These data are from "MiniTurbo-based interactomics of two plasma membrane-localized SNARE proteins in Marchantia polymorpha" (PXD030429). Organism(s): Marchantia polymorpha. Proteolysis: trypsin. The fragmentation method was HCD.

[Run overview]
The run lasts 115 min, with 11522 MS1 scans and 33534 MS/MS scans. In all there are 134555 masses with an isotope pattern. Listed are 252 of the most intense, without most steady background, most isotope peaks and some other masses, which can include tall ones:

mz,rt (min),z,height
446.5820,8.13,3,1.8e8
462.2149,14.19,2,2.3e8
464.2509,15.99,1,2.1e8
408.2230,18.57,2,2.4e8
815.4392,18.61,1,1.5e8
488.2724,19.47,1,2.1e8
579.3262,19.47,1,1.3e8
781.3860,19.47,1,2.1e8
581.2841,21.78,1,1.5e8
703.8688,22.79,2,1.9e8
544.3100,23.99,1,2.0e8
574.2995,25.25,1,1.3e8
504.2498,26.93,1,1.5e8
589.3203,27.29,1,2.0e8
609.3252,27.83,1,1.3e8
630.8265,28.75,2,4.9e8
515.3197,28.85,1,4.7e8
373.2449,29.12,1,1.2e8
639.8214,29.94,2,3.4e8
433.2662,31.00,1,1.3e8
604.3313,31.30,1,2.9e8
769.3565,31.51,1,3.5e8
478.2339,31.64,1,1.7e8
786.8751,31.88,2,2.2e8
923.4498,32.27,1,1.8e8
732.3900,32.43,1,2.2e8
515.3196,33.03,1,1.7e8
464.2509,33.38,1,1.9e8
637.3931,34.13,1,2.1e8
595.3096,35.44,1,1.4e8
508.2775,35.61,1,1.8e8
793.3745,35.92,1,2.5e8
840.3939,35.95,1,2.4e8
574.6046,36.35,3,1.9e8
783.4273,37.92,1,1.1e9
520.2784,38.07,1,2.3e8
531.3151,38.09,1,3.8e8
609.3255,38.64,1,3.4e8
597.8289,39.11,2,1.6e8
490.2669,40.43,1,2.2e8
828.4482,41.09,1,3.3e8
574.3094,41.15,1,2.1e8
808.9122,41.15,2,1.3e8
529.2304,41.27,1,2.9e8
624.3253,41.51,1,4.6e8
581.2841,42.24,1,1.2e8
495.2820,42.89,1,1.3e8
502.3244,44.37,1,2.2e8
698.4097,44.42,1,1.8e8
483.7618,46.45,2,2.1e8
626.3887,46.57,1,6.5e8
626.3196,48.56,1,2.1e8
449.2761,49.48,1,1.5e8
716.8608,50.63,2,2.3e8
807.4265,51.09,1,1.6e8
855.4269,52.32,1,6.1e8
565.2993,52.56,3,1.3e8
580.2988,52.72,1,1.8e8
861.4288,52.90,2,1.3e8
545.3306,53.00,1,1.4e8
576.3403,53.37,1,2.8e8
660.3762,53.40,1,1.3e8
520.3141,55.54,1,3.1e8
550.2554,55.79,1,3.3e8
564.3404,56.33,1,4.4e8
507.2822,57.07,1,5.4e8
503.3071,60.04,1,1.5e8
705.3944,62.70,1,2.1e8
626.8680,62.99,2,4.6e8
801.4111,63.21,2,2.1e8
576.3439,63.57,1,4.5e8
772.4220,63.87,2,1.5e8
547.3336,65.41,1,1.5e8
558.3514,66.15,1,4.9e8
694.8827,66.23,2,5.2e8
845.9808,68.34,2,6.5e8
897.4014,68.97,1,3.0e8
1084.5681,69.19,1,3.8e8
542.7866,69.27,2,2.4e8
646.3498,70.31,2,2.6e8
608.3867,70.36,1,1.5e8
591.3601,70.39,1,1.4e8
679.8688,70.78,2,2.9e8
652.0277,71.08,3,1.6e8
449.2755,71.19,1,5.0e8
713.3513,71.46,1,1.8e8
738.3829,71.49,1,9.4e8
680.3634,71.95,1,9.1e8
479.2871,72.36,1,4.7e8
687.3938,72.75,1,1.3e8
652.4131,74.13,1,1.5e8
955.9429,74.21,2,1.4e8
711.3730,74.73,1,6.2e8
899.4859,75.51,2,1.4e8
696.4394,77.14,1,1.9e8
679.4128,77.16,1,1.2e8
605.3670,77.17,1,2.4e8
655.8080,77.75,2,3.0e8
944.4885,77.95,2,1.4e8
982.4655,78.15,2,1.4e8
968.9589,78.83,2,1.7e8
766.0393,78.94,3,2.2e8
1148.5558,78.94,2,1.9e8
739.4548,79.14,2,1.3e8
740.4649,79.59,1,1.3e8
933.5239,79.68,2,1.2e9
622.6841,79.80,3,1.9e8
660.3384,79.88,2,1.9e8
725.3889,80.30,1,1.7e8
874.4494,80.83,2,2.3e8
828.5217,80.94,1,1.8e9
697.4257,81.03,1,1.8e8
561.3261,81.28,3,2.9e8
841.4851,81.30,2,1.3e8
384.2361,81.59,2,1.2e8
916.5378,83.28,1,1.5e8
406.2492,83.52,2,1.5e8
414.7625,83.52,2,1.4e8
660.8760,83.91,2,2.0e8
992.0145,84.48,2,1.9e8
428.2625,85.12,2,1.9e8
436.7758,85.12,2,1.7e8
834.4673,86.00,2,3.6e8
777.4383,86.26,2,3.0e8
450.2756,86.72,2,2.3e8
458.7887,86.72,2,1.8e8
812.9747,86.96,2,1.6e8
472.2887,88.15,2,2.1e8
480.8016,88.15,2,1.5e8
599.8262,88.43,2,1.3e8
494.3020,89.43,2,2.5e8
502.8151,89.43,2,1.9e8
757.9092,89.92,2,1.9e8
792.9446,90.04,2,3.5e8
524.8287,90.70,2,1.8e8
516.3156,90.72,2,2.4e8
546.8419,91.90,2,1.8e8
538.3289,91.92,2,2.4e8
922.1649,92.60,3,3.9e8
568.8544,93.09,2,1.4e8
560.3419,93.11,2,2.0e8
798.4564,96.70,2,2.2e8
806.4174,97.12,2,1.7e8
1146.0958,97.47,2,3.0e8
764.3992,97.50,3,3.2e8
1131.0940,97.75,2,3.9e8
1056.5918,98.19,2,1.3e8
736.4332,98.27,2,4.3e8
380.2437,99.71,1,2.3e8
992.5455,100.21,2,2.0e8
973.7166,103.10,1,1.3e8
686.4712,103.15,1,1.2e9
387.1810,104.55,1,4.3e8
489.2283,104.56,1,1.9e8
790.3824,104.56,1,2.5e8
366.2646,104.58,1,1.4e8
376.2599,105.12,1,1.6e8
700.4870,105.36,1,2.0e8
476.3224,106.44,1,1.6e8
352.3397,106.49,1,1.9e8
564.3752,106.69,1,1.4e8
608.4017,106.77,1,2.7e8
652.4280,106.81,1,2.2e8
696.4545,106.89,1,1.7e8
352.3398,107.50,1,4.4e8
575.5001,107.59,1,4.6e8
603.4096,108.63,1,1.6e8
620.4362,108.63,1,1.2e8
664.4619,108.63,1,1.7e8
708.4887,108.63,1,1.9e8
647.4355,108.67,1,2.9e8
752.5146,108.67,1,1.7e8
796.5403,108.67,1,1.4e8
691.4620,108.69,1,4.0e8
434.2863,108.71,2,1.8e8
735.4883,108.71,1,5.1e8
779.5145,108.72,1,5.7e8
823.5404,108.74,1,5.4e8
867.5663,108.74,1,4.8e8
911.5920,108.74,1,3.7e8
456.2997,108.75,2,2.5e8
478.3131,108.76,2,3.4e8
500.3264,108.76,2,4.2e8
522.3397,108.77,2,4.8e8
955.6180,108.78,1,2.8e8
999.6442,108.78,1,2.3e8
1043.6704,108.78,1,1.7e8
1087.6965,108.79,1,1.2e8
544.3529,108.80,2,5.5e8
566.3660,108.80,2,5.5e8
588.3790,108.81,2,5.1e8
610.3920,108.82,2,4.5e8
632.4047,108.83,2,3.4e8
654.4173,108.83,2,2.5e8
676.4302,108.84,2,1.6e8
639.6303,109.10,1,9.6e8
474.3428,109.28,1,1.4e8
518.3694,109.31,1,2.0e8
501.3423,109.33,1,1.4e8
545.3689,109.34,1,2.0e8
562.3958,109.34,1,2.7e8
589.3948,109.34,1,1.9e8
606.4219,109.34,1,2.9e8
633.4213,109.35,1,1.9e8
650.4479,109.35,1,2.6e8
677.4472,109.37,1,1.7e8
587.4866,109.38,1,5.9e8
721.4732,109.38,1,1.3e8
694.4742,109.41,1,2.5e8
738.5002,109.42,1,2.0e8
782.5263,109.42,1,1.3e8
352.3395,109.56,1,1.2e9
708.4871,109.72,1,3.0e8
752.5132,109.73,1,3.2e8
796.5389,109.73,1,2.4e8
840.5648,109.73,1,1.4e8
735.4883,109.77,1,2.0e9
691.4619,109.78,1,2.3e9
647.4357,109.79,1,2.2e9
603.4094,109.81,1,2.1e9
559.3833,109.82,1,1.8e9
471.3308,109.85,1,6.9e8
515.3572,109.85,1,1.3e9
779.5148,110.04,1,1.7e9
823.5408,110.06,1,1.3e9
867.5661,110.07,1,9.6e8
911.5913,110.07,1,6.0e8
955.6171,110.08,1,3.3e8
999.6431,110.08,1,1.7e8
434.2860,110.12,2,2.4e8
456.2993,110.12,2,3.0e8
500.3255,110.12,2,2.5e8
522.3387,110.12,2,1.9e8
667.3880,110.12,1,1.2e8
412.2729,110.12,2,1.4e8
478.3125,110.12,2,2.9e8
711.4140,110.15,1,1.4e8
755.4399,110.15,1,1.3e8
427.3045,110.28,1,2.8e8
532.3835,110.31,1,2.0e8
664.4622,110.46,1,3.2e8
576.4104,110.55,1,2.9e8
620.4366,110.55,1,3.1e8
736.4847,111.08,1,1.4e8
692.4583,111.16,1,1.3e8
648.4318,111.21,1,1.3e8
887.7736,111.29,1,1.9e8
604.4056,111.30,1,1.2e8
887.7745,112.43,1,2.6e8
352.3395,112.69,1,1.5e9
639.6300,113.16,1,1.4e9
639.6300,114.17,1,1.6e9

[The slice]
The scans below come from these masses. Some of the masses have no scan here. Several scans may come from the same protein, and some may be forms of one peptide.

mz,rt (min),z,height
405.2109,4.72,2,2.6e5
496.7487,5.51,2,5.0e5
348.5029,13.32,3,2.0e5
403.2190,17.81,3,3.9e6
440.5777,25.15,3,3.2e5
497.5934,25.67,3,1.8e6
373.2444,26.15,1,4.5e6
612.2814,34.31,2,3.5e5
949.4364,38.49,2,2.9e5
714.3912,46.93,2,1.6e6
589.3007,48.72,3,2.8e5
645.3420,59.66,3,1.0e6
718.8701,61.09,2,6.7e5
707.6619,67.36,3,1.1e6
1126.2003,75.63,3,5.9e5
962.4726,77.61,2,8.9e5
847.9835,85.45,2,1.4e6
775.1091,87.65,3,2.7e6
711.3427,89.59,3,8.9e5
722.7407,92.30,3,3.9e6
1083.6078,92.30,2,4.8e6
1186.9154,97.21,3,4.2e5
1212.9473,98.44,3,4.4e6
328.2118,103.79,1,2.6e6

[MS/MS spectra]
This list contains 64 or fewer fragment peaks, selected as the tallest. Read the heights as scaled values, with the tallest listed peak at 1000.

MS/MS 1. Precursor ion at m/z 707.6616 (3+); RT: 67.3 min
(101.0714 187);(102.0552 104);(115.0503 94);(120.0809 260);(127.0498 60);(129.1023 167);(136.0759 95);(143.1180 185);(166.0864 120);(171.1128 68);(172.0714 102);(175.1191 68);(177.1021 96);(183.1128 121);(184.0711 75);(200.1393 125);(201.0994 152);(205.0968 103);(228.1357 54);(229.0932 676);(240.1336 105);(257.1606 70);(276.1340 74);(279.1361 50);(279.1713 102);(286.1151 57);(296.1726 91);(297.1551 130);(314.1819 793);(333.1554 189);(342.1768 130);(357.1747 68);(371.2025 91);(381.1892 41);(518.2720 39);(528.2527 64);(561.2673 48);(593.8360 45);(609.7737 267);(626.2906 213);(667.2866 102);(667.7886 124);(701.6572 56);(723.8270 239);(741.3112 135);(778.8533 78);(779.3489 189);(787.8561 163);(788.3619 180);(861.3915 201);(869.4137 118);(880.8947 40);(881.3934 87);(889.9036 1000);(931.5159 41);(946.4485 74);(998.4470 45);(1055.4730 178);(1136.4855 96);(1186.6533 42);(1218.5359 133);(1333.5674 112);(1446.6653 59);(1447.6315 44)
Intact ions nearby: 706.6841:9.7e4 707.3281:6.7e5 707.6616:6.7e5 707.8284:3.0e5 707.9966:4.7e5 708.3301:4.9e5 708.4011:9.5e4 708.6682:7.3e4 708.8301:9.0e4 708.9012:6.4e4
First choice: GGGGIGFQLDYGEKDSSYNR isolated at M+1
Reliability: very high, 99%
Not ruled out: nothing close
Peaks accounted for: 175.12 y1, 626.29 y5, 741.31 y6, 869.41 y7, 998.45 y8, 1055.47 y9, 1218.54 y10, 609.77 y10^2, 1333.57 y11, 667.29 y11^2, 1446.67 y12, 723.83 y12^2, 787.86 y13^2, 861.39 y14^2, 889.90 y15^2, 946.45 y16^2, 115.05 b2, 172.07 b3, 229.09 b4, 342.18 b5, 778.85 y13-H2O^2, 779.35 y13-NH3^2, 880.89 y15-H2O^2, 881.39 y15-NH3^2, 381.19 b6-H2O, 528.25 b7-H2O, 201.10 a4, 314.18 a5, 701.66 precursor-NH3^3, 143.12 GI-CO internal, 171.11 GI internal, 177.10 GF-CO internal, 205.10 GF internal, 228.14 GGI internal, 276.13 FQ internal, 333.16 GFQ internal, 357.17 QLD internal, 101.07 Imm-Q, 102.06 Imm-E, 120.08 Imm-F, 136.08 Imm-Y, 667.79 y11^2 13C, 788.36 y13^2 13C

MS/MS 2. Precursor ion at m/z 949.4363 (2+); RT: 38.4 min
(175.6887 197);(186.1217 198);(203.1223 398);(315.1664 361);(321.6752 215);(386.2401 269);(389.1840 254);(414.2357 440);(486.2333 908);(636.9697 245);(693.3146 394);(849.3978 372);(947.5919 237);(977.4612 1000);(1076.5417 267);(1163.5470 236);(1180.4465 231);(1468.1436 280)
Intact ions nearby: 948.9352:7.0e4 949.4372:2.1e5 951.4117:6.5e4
First choice: MVGESTESVGAGVGGGSSSNK isolated at M+1
Reliability: high, 90%
Not ruled out: nothing close
Peaks accounted for: 693.31 y8, 849.40 y10, 977.46 y12, 1076.54 y13, 1163.55 y14, 203.12 a2, 315.17 SVGA internal

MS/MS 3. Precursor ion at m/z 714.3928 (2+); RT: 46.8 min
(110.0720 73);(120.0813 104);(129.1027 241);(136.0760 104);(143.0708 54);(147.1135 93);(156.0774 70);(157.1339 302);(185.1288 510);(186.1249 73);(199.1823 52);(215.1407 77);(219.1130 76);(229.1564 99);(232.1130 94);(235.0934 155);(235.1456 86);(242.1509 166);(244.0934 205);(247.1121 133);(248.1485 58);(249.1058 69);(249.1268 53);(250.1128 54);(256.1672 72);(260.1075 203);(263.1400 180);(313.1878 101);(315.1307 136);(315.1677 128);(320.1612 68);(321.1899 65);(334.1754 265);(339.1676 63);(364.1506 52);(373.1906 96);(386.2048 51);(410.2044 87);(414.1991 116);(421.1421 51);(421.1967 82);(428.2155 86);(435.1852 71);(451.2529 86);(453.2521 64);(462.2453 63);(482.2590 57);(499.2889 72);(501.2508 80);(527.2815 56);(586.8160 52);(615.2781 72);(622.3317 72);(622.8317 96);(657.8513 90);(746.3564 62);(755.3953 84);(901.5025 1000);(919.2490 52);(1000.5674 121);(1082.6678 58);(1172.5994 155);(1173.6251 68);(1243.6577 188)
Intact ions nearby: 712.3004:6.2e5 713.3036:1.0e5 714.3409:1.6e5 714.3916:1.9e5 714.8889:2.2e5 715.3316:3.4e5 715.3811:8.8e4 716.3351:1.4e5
First choice: IAAGDVPETIEGKK
Reliability: very high, 99%
Not ruled out: nothing close
Peaks accounted for: 147.11 y1, 901.50 y8, 451.25 y8^2, 1000.57 y9, 586.82 y11^2, 1243.66 y12, 622.33 y12^2, 657.85 y13^2, 185.13 b2, 256.17 b3, 313.19 b4, 428.22 b5, 527.28 b6, 129.10 y1-H2O, 410.20 b5-H2O, 157.13 a2, 499.29 a6, 186.12 GK internal, 215.14 TI internal, 244.09 AGD internal, 315.13 AAGD internal, 315.17 EGK internal, 622.83 y12^2 13C

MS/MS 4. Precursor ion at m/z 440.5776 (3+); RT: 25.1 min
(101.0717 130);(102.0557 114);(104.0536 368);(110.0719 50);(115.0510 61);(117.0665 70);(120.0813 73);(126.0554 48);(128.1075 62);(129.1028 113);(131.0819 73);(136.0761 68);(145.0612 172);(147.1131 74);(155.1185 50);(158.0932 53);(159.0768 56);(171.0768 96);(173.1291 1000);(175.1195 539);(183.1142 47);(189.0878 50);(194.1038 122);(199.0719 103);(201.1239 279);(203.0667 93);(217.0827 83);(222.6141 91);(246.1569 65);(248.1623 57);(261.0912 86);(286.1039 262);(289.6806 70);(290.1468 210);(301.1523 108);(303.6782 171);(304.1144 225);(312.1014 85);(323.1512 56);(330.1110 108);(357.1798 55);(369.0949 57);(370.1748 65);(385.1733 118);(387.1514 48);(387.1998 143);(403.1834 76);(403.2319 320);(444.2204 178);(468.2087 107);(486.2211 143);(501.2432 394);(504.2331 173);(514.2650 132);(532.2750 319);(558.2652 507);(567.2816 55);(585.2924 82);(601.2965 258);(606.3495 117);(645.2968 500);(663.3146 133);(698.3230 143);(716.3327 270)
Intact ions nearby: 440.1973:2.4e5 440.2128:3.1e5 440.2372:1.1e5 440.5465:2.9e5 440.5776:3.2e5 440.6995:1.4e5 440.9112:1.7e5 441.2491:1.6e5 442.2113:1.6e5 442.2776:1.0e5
First choice: LRHAQLPEEAR
Reliability: moderate, 80%
Not ruled out: another sequence or form (very low, 20%)
Peaks accounted for: 175.12 y1, 246.16 y2, 601.30 y5, 301.15 y5^2, 606.35 b5, 303.68 b5^2, 158.09 y1-NH3, 101.07 Imm-Q, 102.06 Imm-E, 110.07 Imm-H

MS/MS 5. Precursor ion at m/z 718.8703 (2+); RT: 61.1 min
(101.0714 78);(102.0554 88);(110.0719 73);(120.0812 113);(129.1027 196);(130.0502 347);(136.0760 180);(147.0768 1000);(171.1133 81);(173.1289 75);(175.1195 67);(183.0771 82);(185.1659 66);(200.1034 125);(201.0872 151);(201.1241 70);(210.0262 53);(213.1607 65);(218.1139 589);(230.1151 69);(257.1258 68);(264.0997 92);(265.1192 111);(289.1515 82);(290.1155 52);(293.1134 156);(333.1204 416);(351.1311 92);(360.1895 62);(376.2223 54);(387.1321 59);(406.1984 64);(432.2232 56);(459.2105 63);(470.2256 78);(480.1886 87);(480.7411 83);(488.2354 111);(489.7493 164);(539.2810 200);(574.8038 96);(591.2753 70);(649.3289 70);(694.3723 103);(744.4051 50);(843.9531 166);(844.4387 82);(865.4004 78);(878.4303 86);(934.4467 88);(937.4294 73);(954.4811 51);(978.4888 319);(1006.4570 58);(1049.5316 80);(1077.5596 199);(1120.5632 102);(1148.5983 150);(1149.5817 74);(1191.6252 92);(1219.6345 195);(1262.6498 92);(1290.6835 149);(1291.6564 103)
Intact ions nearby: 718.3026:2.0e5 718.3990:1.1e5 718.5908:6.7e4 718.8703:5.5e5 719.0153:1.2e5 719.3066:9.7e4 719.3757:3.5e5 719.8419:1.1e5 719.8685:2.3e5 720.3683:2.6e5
First choice: LRYTDESLVAAAQ
Reliability: very high, 99%
Not ruled out: nothing close
Peaks accounted for: 147.08 y1, 218.11 y2, 289.15 y3, 360.19 y4, 649.33 b5, 865.40 b7, 978.49 b8, 489.75 b8^2, 1077.56 b9, 539.28 b9^2, 1148.60 b10, 574.80 b10^2, 1219.63 b11, 1290.68 b12, 130.05 y1-NH3, 200.10 y2-H2O, 201.09 y2-NH3, 480.74 b8-H2O^2, 171.11 VA internal, 173.13 SL-CO internal, 185.17 LV-CO internal, 201.12 SL internal, 213.16 LV internal, 265.12 YT internal, 101.07 Imm-Q, 102.06 Imm-E, 136.08 Imm-Y

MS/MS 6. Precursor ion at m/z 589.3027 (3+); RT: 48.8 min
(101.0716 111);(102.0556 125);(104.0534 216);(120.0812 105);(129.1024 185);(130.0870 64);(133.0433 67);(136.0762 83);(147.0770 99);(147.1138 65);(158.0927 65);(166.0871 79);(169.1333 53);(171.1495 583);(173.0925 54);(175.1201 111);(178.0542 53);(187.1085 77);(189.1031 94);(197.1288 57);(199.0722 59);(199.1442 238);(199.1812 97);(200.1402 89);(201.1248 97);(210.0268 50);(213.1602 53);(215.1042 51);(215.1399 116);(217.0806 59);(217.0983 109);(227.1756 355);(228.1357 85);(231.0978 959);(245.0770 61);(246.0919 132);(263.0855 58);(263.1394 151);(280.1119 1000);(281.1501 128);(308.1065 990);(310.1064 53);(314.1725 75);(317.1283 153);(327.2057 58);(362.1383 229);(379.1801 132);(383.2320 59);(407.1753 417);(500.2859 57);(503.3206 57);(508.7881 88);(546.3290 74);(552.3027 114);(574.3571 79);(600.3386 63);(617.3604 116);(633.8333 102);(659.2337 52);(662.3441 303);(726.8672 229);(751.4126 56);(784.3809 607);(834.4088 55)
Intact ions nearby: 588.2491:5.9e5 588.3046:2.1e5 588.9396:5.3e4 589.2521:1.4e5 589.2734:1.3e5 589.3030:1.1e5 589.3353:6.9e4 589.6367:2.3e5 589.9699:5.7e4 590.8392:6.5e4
First choice: VVDEGYSPSYGARPLR
Reliability: high, 90%
Not ruled out: nothing close
Peaks accounted for: 175.12 y1, 508.79 y9^2, 552.30 y10^2, 633.83 y11^2, 662.34 y12^2, 726.87 y13^2, 784.38 y14^2, 199.14 b2, 314.17 b3, 158.09 y1-NH3, 171.15 a2, 102.06 Imm-E, 136.08 Imm-Y

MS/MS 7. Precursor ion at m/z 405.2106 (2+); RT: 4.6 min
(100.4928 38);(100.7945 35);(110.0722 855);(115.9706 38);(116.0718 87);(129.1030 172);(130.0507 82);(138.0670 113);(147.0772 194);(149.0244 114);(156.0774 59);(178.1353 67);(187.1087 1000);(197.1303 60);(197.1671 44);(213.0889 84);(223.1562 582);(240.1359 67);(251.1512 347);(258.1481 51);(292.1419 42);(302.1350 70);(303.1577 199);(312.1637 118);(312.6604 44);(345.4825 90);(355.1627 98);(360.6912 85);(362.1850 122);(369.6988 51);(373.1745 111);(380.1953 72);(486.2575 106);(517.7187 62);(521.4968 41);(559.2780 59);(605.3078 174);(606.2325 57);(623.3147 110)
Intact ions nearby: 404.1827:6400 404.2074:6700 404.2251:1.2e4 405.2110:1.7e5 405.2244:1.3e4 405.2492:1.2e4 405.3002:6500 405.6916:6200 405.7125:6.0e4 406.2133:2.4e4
First choice: HIEKDPA
Reliability: high, 95%
Not ruled out: nothing close
Peaks accounted for: 187.11 y2, 302.14 y3, 559.28 y5, 251.15 b2, 380.20 b3, 623.31 b5, 312.16 b5^2, 360.69 b6^2, 362.19 b3-H2O, 605.31 b5-H2O, 303.16 b5-H2O^2, 223.16 a2, 213.09 DP internal, 240.14 EK-H2O internal, 258.15 EK internal, 355.16 EKD-H2O internal, 373.17 EKD internal, 486.26 IEKD internal, 110.07 Imm-H

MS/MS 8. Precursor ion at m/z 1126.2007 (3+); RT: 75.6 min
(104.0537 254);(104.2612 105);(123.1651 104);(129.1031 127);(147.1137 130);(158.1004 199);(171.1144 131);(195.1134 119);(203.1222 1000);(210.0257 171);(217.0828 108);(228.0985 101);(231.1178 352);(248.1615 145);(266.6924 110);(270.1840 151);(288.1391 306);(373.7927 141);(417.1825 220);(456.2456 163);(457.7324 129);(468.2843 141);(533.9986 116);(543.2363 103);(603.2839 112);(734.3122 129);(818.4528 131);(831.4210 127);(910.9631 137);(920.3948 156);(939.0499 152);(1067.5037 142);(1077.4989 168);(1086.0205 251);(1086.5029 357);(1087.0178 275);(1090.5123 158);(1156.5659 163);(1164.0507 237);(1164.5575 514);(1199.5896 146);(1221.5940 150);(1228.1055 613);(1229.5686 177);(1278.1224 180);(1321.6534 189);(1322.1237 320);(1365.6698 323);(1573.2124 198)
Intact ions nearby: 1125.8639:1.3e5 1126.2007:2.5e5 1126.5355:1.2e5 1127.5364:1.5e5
First choice: MVGESTESVGAGVGGGSSSNKMPTLEEYGTNLTK isolated at M+2
Reliability: high, 90%
Not ruled out: nothing close
Peaks accounted for: 147.11 y1, 248.16 y2, 1086.02 y21^2, 1164.05 y23^2, 1199.59 y24^2, 1228.11 y25^2, 231.12 b2, 288.14 b3, 417.18 b4, 734.31 b7, 920.39 b9, 129.10 y1-H2O, 1077.50 y21-NH3^2, 203.12 a2, 217.08 ES internal, 104.05 Imm-M, 1164.56 y23^2 13C

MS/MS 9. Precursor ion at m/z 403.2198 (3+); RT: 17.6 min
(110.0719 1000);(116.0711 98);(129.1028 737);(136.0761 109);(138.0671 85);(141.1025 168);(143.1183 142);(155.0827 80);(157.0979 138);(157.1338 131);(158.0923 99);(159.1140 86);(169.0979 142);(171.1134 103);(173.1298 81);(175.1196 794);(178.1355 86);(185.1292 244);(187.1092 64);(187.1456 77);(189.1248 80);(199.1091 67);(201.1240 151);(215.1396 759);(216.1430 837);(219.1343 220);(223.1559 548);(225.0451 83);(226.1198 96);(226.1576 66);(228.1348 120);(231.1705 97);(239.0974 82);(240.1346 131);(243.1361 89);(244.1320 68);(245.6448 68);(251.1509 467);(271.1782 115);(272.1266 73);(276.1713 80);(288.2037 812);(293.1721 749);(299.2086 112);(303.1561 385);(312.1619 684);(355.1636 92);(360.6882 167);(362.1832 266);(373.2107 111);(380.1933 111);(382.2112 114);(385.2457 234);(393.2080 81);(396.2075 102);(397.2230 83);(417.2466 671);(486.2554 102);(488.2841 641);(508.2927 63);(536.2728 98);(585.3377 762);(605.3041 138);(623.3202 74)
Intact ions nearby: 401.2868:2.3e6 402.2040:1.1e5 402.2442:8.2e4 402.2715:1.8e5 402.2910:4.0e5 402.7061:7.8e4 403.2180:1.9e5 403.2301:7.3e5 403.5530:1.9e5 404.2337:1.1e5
Against scan 7, this peptide measures about 398.23 Da heavier. The peaks in common include that scan's b2, b3, b5, b5^2 and b6^2. Moved by the same mass: that scan's y2 to 585.34 (y5 here).
First choice: HIEKDPALER
Reliability: very high, 98%
Not ruled out: nothing close
Peaks accounted for: 175.12 y1, 417.25 y3, 488.28 y4, 585.34 y5, 293.17 y5^2, 251.15 b2, 380.19 b3, 508.29 b4, 623.32 b5, 312.16 b5^2, 360.69 b6^2, 396.21 b7^2, 158.09 y1-NH3, 362.18 b3-H2O, 245.64 b4-H2O^2, 605.30 b5-H2O, 303.16 b5-H2O^2, 223.16 a2, 141.10 PA-CO internal, 157.13 AL-CO internal, 169.10 PA internal, 185.13 AL internal, 215.14 IE-CO internal, 243.14 IE internal, 244.13 KD internal, 486.26 IEKD internal, 110.07 Imm-H

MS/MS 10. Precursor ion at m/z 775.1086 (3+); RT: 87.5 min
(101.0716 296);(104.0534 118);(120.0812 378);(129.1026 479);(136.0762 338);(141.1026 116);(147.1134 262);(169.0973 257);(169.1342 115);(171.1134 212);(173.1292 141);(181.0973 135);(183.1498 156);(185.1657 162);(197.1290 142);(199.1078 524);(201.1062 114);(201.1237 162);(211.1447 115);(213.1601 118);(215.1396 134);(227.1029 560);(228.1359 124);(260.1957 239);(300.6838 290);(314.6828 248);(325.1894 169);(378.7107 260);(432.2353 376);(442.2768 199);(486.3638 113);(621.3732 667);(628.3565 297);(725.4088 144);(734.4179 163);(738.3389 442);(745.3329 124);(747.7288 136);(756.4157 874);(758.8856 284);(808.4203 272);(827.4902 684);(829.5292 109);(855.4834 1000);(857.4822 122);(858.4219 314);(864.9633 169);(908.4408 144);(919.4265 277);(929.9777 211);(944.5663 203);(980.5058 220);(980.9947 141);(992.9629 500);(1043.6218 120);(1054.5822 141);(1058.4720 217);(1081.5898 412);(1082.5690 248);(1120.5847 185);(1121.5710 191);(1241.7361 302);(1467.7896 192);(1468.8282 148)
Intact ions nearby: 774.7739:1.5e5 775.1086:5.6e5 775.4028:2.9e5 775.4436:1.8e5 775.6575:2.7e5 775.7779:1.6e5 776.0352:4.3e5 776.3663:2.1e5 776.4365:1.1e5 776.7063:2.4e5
First choice: RFQPVQVPEPTVDETILILK isolated at M+1
Reliability: very high, 99%
Not ruled out: nothing close
Peaks accounted for: 147.11 y1, 260.20 y2, 486.36 y4, 829.53 y7, 944.57 y8, 1241.74 y11, 621.37 y11^2, 734.42 y13^2, 432.24 b3, 628.36 b5, 314.68 b5^2, 756.42 b6, 378.71 b6^2, 855.48 b7, 1081.59 b9, 129.10 y1-H2O, 725.41 y13-H2O^2, 827.49 a7, 325.19 QPV internal, 101.07 Imm-Q, 120.08 Imm-F

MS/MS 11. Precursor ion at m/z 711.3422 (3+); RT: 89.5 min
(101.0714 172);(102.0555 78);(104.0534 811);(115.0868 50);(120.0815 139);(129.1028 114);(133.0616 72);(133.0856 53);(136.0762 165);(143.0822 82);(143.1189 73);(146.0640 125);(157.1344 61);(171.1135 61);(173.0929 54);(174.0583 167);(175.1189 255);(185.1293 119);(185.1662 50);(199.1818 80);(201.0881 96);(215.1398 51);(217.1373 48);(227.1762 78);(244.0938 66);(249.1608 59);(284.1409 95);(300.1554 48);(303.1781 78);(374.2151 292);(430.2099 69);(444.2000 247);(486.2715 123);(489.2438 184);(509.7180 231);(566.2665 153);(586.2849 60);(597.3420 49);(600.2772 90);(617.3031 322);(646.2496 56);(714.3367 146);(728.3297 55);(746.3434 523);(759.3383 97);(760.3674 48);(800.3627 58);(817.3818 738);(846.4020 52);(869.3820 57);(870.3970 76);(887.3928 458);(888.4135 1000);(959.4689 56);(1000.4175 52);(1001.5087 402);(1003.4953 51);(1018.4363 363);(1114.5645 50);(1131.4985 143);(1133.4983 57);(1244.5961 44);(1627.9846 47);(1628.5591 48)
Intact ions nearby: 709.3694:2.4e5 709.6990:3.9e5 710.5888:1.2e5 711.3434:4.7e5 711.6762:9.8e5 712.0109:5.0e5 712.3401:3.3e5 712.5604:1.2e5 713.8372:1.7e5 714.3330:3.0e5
First choice: [+42.0106]-MDDKGGIQMLLAAEQDAQR
Reliability: very high, 99%
Not ruled out: nothing close
Peaks accounted for: 175.12 y1, 303.18 y2, 374.22 y3, 489.24 y4, 617.30 y5, 746.34 y6, 817.38 y7, 888.41 y8, 1001.51 y9, 1114.56 y10, 174.06 b1, 646.25 b6, 759.34 b7, 887.39 b8, 444.20 b8^2, 1018.44 b9, 509.72 b9^2, 1131.50 b10, 566.27 b10^2, 1244.60 b11, 600.28 y5-NH3, 728.33 y6-H2O, 800.36 y7-NH3, 870.40 y8-H2O, 869.38 b8-H2O, 1000.42 b9-H2O, 146.06 a1, 115.09 AA-CO internal, 143.08 AA internal, 143.12 GI-CO internal, 157.13 LA-CO internal, 171.11 GI internal, 173.09 AE-CO internal, 185.13 LA internal, 199.18 LL-CO internal, 201.09 AE internal, 227.18 LL internal, 244.09 QD internal, 430.21 GIQM internal, 486.27 IQML internal, 101.07 Imm-Q, 102.06 Imm-E, 104.05 Imm-M

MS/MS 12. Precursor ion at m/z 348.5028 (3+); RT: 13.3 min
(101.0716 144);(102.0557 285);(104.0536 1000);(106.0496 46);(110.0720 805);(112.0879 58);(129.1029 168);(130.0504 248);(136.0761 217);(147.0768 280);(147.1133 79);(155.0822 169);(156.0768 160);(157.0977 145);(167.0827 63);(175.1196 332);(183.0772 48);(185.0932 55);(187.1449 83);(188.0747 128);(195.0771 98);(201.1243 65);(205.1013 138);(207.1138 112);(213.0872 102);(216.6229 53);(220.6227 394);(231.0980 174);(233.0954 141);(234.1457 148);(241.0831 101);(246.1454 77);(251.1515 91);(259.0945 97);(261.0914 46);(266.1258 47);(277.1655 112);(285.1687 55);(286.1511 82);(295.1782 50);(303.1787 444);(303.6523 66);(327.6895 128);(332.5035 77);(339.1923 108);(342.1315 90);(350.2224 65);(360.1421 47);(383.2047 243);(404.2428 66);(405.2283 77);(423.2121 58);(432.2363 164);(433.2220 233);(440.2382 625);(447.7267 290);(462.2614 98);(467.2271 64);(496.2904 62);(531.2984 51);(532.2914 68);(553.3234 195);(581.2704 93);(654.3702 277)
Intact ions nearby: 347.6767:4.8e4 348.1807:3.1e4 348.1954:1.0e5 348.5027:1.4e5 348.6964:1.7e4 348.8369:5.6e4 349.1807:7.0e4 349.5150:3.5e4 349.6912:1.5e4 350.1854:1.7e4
First choice: MEETLHQR
Reliability: very high, 99%
Not ruled out: nothing close
Peaks accounted for: 175.12 y1, 303.18 y2, 440.24 y3, 220.62 y3^2, 553.32 y4, 277.17 y4^2, 654.37 y5, 327.69 y5^2, 261.09 b2, 285.17 y2-H2O, 286.15 y2-NH3, 423.21 y3-NH3, 383.20 y6-H2O^2, 447.73 y7-H2O^2, 233.10 a2, 213.09 ET-H2O internal, 231.10 ET internal, 241.08 EE-H2O internal, 251.15 LH internal, 259.09 EE internal, 266.13 HQ internal, 342.13 EET-H2O internal, 360.14 EET internal, 101.07 Imm-Q, 102.06 Imm-E, 104.05 Imm-M, 110.07 Imm-H, 112.09 Imm-R-NH3

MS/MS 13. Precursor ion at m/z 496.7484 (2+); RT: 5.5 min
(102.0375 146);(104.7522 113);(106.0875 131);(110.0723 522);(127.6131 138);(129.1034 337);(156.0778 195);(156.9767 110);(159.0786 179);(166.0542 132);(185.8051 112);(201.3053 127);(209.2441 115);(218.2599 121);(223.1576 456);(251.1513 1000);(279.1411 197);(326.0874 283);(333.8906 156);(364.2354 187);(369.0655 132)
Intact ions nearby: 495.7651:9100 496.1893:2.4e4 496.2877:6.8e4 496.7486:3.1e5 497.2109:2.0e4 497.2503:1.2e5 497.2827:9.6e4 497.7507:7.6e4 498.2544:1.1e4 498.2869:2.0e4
First choice: unknown

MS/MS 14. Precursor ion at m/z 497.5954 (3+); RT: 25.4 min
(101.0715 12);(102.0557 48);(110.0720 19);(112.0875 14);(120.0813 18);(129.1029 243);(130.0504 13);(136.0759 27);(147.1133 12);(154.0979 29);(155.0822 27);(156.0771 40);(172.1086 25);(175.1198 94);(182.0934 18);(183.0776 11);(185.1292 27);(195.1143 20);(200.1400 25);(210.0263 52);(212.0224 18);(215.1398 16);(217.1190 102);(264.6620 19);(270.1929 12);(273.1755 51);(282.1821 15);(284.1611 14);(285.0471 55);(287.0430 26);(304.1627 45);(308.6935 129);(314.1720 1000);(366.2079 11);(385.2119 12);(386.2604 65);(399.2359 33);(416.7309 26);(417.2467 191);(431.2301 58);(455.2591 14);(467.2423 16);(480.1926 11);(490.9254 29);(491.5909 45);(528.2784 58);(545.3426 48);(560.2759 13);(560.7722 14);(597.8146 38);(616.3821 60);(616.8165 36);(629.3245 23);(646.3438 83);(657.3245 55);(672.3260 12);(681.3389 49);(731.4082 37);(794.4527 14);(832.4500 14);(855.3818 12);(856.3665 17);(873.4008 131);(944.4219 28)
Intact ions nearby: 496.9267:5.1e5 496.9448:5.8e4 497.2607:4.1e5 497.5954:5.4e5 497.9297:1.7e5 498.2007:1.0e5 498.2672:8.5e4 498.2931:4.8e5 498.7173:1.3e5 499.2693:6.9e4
First choice: RLEEETDAKIER isolated at M+2
Reliability: very high, 99%
Not ruled out: nothing close
Peaks accounted for: 175.12 y1, 304.16 y2, 417.25 y3, 545.34 y4, 273.18 y4^2, 616.38 y5, 308.69 y5^2, 731.41 y6, 366.21 y6^2, 832.45 y7, 416.73 y7^2, 270.19 b2, 399.24 b3, 528.28 b4, 657.32 b5, 873.40 b7, 264.66 y4-NH3^2, 855.38 b7-H2O, 856.37 b7-NH3, 629.32 a5, 490.93 precursor-H2O^3, 102.06 Imm-E, 112.09 Imm-R-NH3

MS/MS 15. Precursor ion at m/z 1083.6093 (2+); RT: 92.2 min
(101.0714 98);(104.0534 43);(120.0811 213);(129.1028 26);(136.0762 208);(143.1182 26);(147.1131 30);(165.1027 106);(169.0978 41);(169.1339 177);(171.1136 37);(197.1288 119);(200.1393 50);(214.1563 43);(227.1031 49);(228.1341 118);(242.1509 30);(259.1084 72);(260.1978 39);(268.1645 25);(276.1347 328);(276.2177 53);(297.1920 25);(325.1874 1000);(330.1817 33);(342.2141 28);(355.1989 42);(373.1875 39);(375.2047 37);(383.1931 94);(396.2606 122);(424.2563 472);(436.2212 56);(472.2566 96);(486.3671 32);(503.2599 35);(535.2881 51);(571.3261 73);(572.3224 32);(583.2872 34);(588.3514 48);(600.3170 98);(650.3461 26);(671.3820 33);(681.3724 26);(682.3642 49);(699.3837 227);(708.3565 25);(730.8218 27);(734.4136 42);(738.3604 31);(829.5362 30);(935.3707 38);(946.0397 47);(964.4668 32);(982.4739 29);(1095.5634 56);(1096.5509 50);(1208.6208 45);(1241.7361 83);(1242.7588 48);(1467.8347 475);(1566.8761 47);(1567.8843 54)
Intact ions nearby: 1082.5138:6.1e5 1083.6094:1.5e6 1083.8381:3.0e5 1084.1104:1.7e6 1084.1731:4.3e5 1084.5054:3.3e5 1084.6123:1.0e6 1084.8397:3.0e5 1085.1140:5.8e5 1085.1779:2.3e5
First choice: FQPVQVPEPTVDETILILK
Reliability: very high, 99%
Not ruled out: nothing close
Peaks accounted for: 147.11 y1, 260.20 y2, 486.37 y4, 829.54 y7, 1241.74 y11, 1467.83 y13, 734.41 y13^2, 946.04 y17^2, 276.13 b2, 373.19 b3, 472.26 b4, 600.32 b5, 699.38 b6, 129.10 y1-H2O, 259.11 b2-NH3, 583.29 b5-NH3, 681.37 b6-H2O, 682.36 b6-NH3, 572.32 a5, 325.19 QPV internal, 424.26 PVQV internal, 101.07 Imm-Q, 120.08 Imm-F

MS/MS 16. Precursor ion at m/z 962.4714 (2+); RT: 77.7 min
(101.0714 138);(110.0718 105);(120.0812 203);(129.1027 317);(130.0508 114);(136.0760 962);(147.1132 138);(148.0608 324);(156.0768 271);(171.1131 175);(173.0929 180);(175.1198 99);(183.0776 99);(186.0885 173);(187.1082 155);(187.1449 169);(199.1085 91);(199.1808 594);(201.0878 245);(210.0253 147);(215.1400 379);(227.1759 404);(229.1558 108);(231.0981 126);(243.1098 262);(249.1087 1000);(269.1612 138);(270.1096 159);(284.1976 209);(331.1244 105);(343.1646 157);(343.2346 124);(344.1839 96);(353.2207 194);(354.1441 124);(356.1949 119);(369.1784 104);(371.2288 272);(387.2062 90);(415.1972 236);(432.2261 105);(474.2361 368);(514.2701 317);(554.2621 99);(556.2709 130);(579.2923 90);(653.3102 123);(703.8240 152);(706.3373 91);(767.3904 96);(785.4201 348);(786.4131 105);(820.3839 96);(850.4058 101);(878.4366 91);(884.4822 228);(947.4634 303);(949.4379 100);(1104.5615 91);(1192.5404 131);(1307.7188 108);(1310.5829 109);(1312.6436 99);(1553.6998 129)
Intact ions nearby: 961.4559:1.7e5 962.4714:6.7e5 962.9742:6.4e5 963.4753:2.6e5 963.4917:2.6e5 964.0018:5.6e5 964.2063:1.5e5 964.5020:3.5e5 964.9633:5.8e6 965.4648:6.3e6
First choice: LIGSPPGYVGYSEGGQLTE
Reliability: high, 90%
Not ruled out: nothing close
Peaks accounted for: 148.06 y1, 249.11 y2, 1553.70 y15, 227.18 b2, 284.20 b3, 371.23 b4, 785.42 b8, 884.48 b9, 130.05 y1-H2O, 231.10 y2-H2O, 344.18 y3-H2O, 353.22 b4-H2O, 199.18 a2, 343.23 a4, 171.11 IG internal, 186.09 GQ internal, 187.14 LT-CO internal, 215.14 LT internal, 243.11 GGQ internal, 331.12 SEGG internal, 356.19 GGQL internal, 415.20 PPGY internal, 474.24 PGYVG internal, 514.27 PPGYV internal, 101.07 Imm-Q, 136.08 Imm-Y

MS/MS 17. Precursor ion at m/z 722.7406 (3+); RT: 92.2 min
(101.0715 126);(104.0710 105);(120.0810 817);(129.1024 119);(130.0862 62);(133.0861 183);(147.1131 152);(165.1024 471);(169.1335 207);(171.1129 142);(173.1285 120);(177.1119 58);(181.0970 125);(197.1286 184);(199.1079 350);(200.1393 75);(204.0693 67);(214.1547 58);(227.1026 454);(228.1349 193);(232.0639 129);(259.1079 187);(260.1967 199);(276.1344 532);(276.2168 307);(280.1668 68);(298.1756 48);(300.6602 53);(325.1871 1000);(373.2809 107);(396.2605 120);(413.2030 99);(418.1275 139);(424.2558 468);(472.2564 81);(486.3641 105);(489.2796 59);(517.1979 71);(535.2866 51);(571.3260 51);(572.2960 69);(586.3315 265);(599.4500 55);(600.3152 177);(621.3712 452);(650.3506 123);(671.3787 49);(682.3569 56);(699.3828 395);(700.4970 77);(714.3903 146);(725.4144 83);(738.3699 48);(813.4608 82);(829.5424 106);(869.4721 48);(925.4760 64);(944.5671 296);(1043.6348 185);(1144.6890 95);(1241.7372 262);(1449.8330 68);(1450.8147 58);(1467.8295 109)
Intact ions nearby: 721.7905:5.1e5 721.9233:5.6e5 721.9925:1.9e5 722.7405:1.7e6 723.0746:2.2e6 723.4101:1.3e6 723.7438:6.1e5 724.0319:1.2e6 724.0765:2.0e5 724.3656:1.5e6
The same neutral mass as scan 15, in a different charge state and at about the same time. The peaks in common include scan 15's b5, b6, y1, y2, y4, y7, y11 and y13.
First choice: FQPVQVPEPTVDETILILK
Reliability: very high, 99%
Not ruled out: nothing close
Peaks accounted for: 147.11 y1, 260.20 y2, 373.28 y3, 486.36 y4, 599.45 y5, 700.50 y6, 829.54 y7, 944.57 y8, 1043.63 y9, 1144.69 y10, 1241.74 y11, 621.37 y11^2, 1467.83 y13, 276.13 b2, 472.26 b4, 600.32 b5, 699.38 b6, 925.48 b8, 129.10 y1-H2O, 130.09 y1-NH3, 1449.83 y13-H2O, 1450.81 y13-NH3, 725.41 y13-H2O^2, 259.11 b2-NH3, 682.36 b6-NH3, 169.13 PV-CO internal, 171.11 PT-CO internal, 181.10 PT-H2O internal, 197.13 PV internal, 199.11 PT internal, 200.14 VQ-CO internal, 227.10 PE internal, 228.13 VQ internal, 280.17 PTV-H2O internal, 298.18 PTV internal, 325.19 QPV internal, 413.20 PTVD internal, 424.26 PVQV internal, 650.35 PVQVPE internal, 101.07 Imm-Q, 120.08 Imm-F

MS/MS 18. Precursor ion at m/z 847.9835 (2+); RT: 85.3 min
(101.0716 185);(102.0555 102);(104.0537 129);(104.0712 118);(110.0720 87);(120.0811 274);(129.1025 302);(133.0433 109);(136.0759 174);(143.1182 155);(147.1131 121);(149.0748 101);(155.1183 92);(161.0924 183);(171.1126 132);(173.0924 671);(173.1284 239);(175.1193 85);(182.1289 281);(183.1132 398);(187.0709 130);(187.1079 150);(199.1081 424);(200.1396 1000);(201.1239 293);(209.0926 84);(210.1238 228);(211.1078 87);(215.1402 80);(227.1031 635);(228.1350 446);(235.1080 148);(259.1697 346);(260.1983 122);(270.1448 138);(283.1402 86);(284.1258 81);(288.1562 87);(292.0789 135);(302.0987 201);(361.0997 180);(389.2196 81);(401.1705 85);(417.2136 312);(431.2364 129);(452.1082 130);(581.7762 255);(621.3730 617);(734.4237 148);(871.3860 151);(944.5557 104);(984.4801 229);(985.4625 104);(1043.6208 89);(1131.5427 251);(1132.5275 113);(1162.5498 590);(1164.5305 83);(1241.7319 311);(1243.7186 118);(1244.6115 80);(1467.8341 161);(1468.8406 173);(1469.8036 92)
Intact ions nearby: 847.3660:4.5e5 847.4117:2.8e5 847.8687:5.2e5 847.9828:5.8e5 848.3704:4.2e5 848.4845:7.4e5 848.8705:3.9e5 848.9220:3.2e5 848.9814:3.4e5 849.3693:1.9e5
Relative to scan 17, this peptide measures about 471.25 Da lighter. The peaks in common include scan 17's y1, y2, y8, y9, y11, y11^2 and y13. Moved by the same mass: that scan's b6 to 228.14 (b2 here).
First choice: QVPEPTVDETILILK
Reliability: moderate, 80%
Not ruled out: another sequence or form (very low, 20%)
Peaks accounted for: 147.11 y1, 260.20 y2, 944.56 y8, 1043.62 y9, 1241.73 y11, 621.37 y11^2, 1467.83 y13, 734.42 y13^2, 228.14 b2, 129.10 y1-H2O, 210.12 b2-H2O, 211.11 b2-NH3, 101.07 a1, 200.14 a2, 102.06 Imm-E, 1468.84 y13 13C

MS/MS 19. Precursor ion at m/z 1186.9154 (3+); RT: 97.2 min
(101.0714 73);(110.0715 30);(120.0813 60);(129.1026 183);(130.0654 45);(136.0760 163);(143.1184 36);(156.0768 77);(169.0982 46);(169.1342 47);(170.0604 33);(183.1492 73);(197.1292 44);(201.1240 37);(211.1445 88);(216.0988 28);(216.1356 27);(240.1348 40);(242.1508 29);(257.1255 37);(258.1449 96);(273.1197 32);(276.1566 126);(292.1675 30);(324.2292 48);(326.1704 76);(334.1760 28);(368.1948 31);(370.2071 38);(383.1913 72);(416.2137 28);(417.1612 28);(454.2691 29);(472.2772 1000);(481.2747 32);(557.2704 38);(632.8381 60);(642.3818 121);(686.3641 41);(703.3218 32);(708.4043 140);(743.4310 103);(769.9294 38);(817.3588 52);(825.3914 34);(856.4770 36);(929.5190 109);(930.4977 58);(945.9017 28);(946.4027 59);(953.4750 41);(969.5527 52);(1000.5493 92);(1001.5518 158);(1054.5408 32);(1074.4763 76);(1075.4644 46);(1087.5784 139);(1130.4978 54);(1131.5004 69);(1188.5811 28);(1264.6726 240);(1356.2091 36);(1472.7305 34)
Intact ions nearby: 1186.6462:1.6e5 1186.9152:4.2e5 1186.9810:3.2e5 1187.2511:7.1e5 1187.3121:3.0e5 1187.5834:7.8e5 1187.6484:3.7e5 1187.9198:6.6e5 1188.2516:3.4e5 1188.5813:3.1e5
First choice: SKAESEANEQGPM[+15.9949]VTEADIQQIVSAWTGIPVEK
Reliability: very high, 99%
Not ruled out: nothing close
Peaks accounted for: 276.16 y2, 472.28 y4, 642.38 y6, 743.43 y7, 929.52 y8, 1000.55 y9, 1087.58 y10, 216.14 b2, 416.21 b4, 703.32 b7, 817.36 b8, 946.40 b9, 1074.48 b10, 1131.50 b11, 945.90 b18^2, 1130.50 b21^2, 129.10 y1-H2O, 258.14 y2-H2O, 454.27 y4-H2O, 769.93 y14-NH3^2, 169.13 PV-CO internal, 183.15 IP-CO internal, 197.13 PV internal, 201.12 VT internal, 211.14 IP internal, 242.15 IQ internal, 257.13 QQ internal, 326.17 PVE internal, 370.21 IQQ internal, 417.16 AESE internal, 101.07 Imm-Q

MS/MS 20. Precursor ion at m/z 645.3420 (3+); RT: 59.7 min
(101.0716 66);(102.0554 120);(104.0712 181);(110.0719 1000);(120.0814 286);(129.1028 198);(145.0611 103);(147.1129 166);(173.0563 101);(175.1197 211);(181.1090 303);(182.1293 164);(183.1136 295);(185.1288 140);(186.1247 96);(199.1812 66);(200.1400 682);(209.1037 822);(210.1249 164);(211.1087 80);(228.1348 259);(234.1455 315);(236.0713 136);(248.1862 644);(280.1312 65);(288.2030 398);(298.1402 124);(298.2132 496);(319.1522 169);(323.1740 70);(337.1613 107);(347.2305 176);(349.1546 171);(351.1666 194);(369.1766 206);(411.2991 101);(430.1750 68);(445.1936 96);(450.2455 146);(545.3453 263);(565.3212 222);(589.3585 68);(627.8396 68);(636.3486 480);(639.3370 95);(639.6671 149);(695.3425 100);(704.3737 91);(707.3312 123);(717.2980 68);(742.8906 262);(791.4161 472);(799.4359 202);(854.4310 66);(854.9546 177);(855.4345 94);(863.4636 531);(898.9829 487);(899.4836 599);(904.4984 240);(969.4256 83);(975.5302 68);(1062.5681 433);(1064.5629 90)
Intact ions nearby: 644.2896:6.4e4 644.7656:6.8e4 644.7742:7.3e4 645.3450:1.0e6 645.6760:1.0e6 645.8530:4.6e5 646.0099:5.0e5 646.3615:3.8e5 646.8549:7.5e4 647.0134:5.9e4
First choice: HAQLPEEARELDKELR
Reliability: very high, 99%
Not ruled out: nothing close
Peaks accounted for: 175.12 y1, 288.20 y2, 545.35 y4, 565.32 y9^2, 742.89 y12^2, 799.44 y13^2, 863.46 y14^2, 898.98 y15^2, 209.10 b2, 337.16 b3, 450.25 b4, 695.34 b12^2, 854.95 y14-NH3^2, 319.15 b3-H2O, 181.11 a2, 639.34 precursor-H2O^3, 639.67 precursor-NH3^3, 101.07 Imm-Q, 102.06 Imm-E, 110.07 Imm-H, 899.48 y15^2 13C
Looks chimeric with: QVSALSDEIISK/2 at m/z 645.35, with 147.11 y1, 228.13 b2, 234.15 y2, 347.23 y3, 589.36 y5, 791.42 y7, 904.50 y8, 1062.57 y10

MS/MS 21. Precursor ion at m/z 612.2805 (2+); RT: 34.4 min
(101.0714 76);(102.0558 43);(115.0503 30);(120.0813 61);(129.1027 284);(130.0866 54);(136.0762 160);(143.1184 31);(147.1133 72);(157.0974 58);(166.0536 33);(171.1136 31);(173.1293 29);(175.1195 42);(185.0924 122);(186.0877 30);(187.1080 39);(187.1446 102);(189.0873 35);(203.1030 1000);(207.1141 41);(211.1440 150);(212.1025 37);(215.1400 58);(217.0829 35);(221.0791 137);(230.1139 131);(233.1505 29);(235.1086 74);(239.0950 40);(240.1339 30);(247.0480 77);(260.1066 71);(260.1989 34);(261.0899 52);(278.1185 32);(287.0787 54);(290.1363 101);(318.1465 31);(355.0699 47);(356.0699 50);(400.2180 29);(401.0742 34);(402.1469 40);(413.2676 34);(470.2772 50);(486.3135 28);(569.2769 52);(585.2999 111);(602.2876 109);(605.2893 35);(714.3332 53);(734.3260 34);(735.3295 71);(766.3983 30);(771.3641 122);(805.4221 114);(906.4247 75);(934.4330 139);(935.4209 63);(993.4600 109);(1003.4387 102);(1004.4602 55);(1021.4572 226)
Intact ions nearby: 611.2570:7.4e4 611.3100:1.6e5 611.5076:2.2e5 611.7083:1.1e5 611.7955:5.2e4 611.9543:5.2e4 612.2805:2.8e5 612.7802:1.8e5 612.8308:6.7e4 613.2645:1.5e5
First choice: DRVVDEGYSPS
Reliability: very high, 99%
Not ruled out: nothing close
Peaks accounted for: 203.10 y2, 290.14 y3, 470.28 b4, 585.30 b5, 714.33 b6, 771.36 b7, 934.43 b8, 1021.46 b9, 185.09 y2-H2O, 1003.44 b9-H2O, 993.46 a9, 102.06 Imm-E, 136.08 Imm-Y

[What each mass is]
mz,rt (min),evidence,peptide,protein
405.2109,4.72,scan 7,HIEKDPA,Clp R domain-containing protein (A0AAF6AKR9)
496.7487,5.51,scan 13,no label,-
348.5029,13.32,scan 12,MEETLHQR,Clp R domain-containing protein (A0AAF6AKR9)
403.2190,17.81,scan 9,HIEKDPALER,Clp R domain-containing protein (A0AAF6AKR9)
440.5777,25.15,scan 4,LRHAQLPEEAR (uncertain),"Clp R domain-containing protein (A0AAF6AKR9), if the peptide is right"
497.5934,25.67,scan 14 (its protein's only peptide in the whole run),RLEEETDAKIER isolated at M+2,V-type proton ATPase subunit G (A0A176VVJ0) (rests on one peptide)
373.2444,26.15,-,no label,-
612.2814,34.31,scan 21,DRVVDEGYSPS,Clp R domain-containing protein (A0AAF6AKR9)
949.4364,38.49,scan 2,MVGESTESVGAGVGGGSSSNK isolated at M+1,Clp R domain-containing protein (A0AAF6AKR9)
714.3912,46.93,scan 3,IAAGDVPETIEGKK,Clp R domain-containing protein (A0AAF6AKR9)
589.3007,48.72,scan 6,VVDEGYSPSYGARPLR,Clp R domain-containing protein (A0AAF6AKR9)
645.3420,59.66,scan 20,HAQLPEEARELDKELR,Clp R domain-containing protein (A0AAF6AKR9)
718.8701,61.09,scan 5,LRYTDESLVAAAQ,Clp R domain-containing protein (A0AAF6AKR9)
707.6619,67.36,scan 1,GGGGIGFQLDYGEKDSSYNR isolated at M+1,Clp R domain-containing protein (A0AAF6AKR9)
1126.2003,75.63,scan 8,MVGESTESVGAGVGGGSSSNKMPTLEEYGTNLTK isolated at M+2,Clp R domain-containing protein (A0AAF6AKR9)
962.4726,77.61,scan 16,LIGSPPGYVGYSEGGQLTE,Clp R domain-containing protein (A0AAF6AKR9)
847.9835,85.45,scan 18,QVPEPTVDETILILK (uncertain),"Clp R domain-containing protein (A0AAF6AKR9), if the peptide is right"
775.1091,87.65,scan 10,RFQPVQVPEPTVDETILILK isolated at M+1,Clp R domain-containing protein (A0AAF6AKR9)
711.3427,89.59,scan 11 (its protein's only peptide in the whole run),[+42.0106]-MDDKGGIQMLLAAEQDAQR,V-type proton ATPase subunit G (A0A176VVJ0) (rests on one peptide)
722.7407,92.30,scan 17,FQPVQVPEPTVDETILILK,Clp R domain-containing protein (A0AAF6AKR9)
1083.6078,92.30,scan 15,FQPVQVPEPTVDETILILK,Clp R domain-containing protein (A0AAF6AKR9)
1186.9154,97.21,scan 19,SKAESEANEQGPM[+15.9949]VTEADIQQIVSAWTGIPVEK,Clp R domain-containing protein (A0AAF6AKR9)
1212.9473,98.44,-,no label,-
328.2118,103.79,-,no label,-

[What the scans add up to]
- Scans 1, 2, 3, 5, 6, 7, 8, 9, 10, 12, 15, 16, 17, 19, 20 and 21: 15 peptides of Clp R domain-containing protein (Mp_1g02560, A0AAF6AKR9). These scans cover residues 245-278, 331-344, 429-458, 470-482, 512-527, 570-602, 614-621, 698-716, 780-799 and 864-881 of its 940 residues. Scans 4 and 18 may belong here too.
- Scans 11 and 14: 2 peptides of V-type proton ATPase subunit G (AXG93_1988s1240, A0A176VVJ0). These scans cover residues 1-19 and 71-82 of its 107 residues.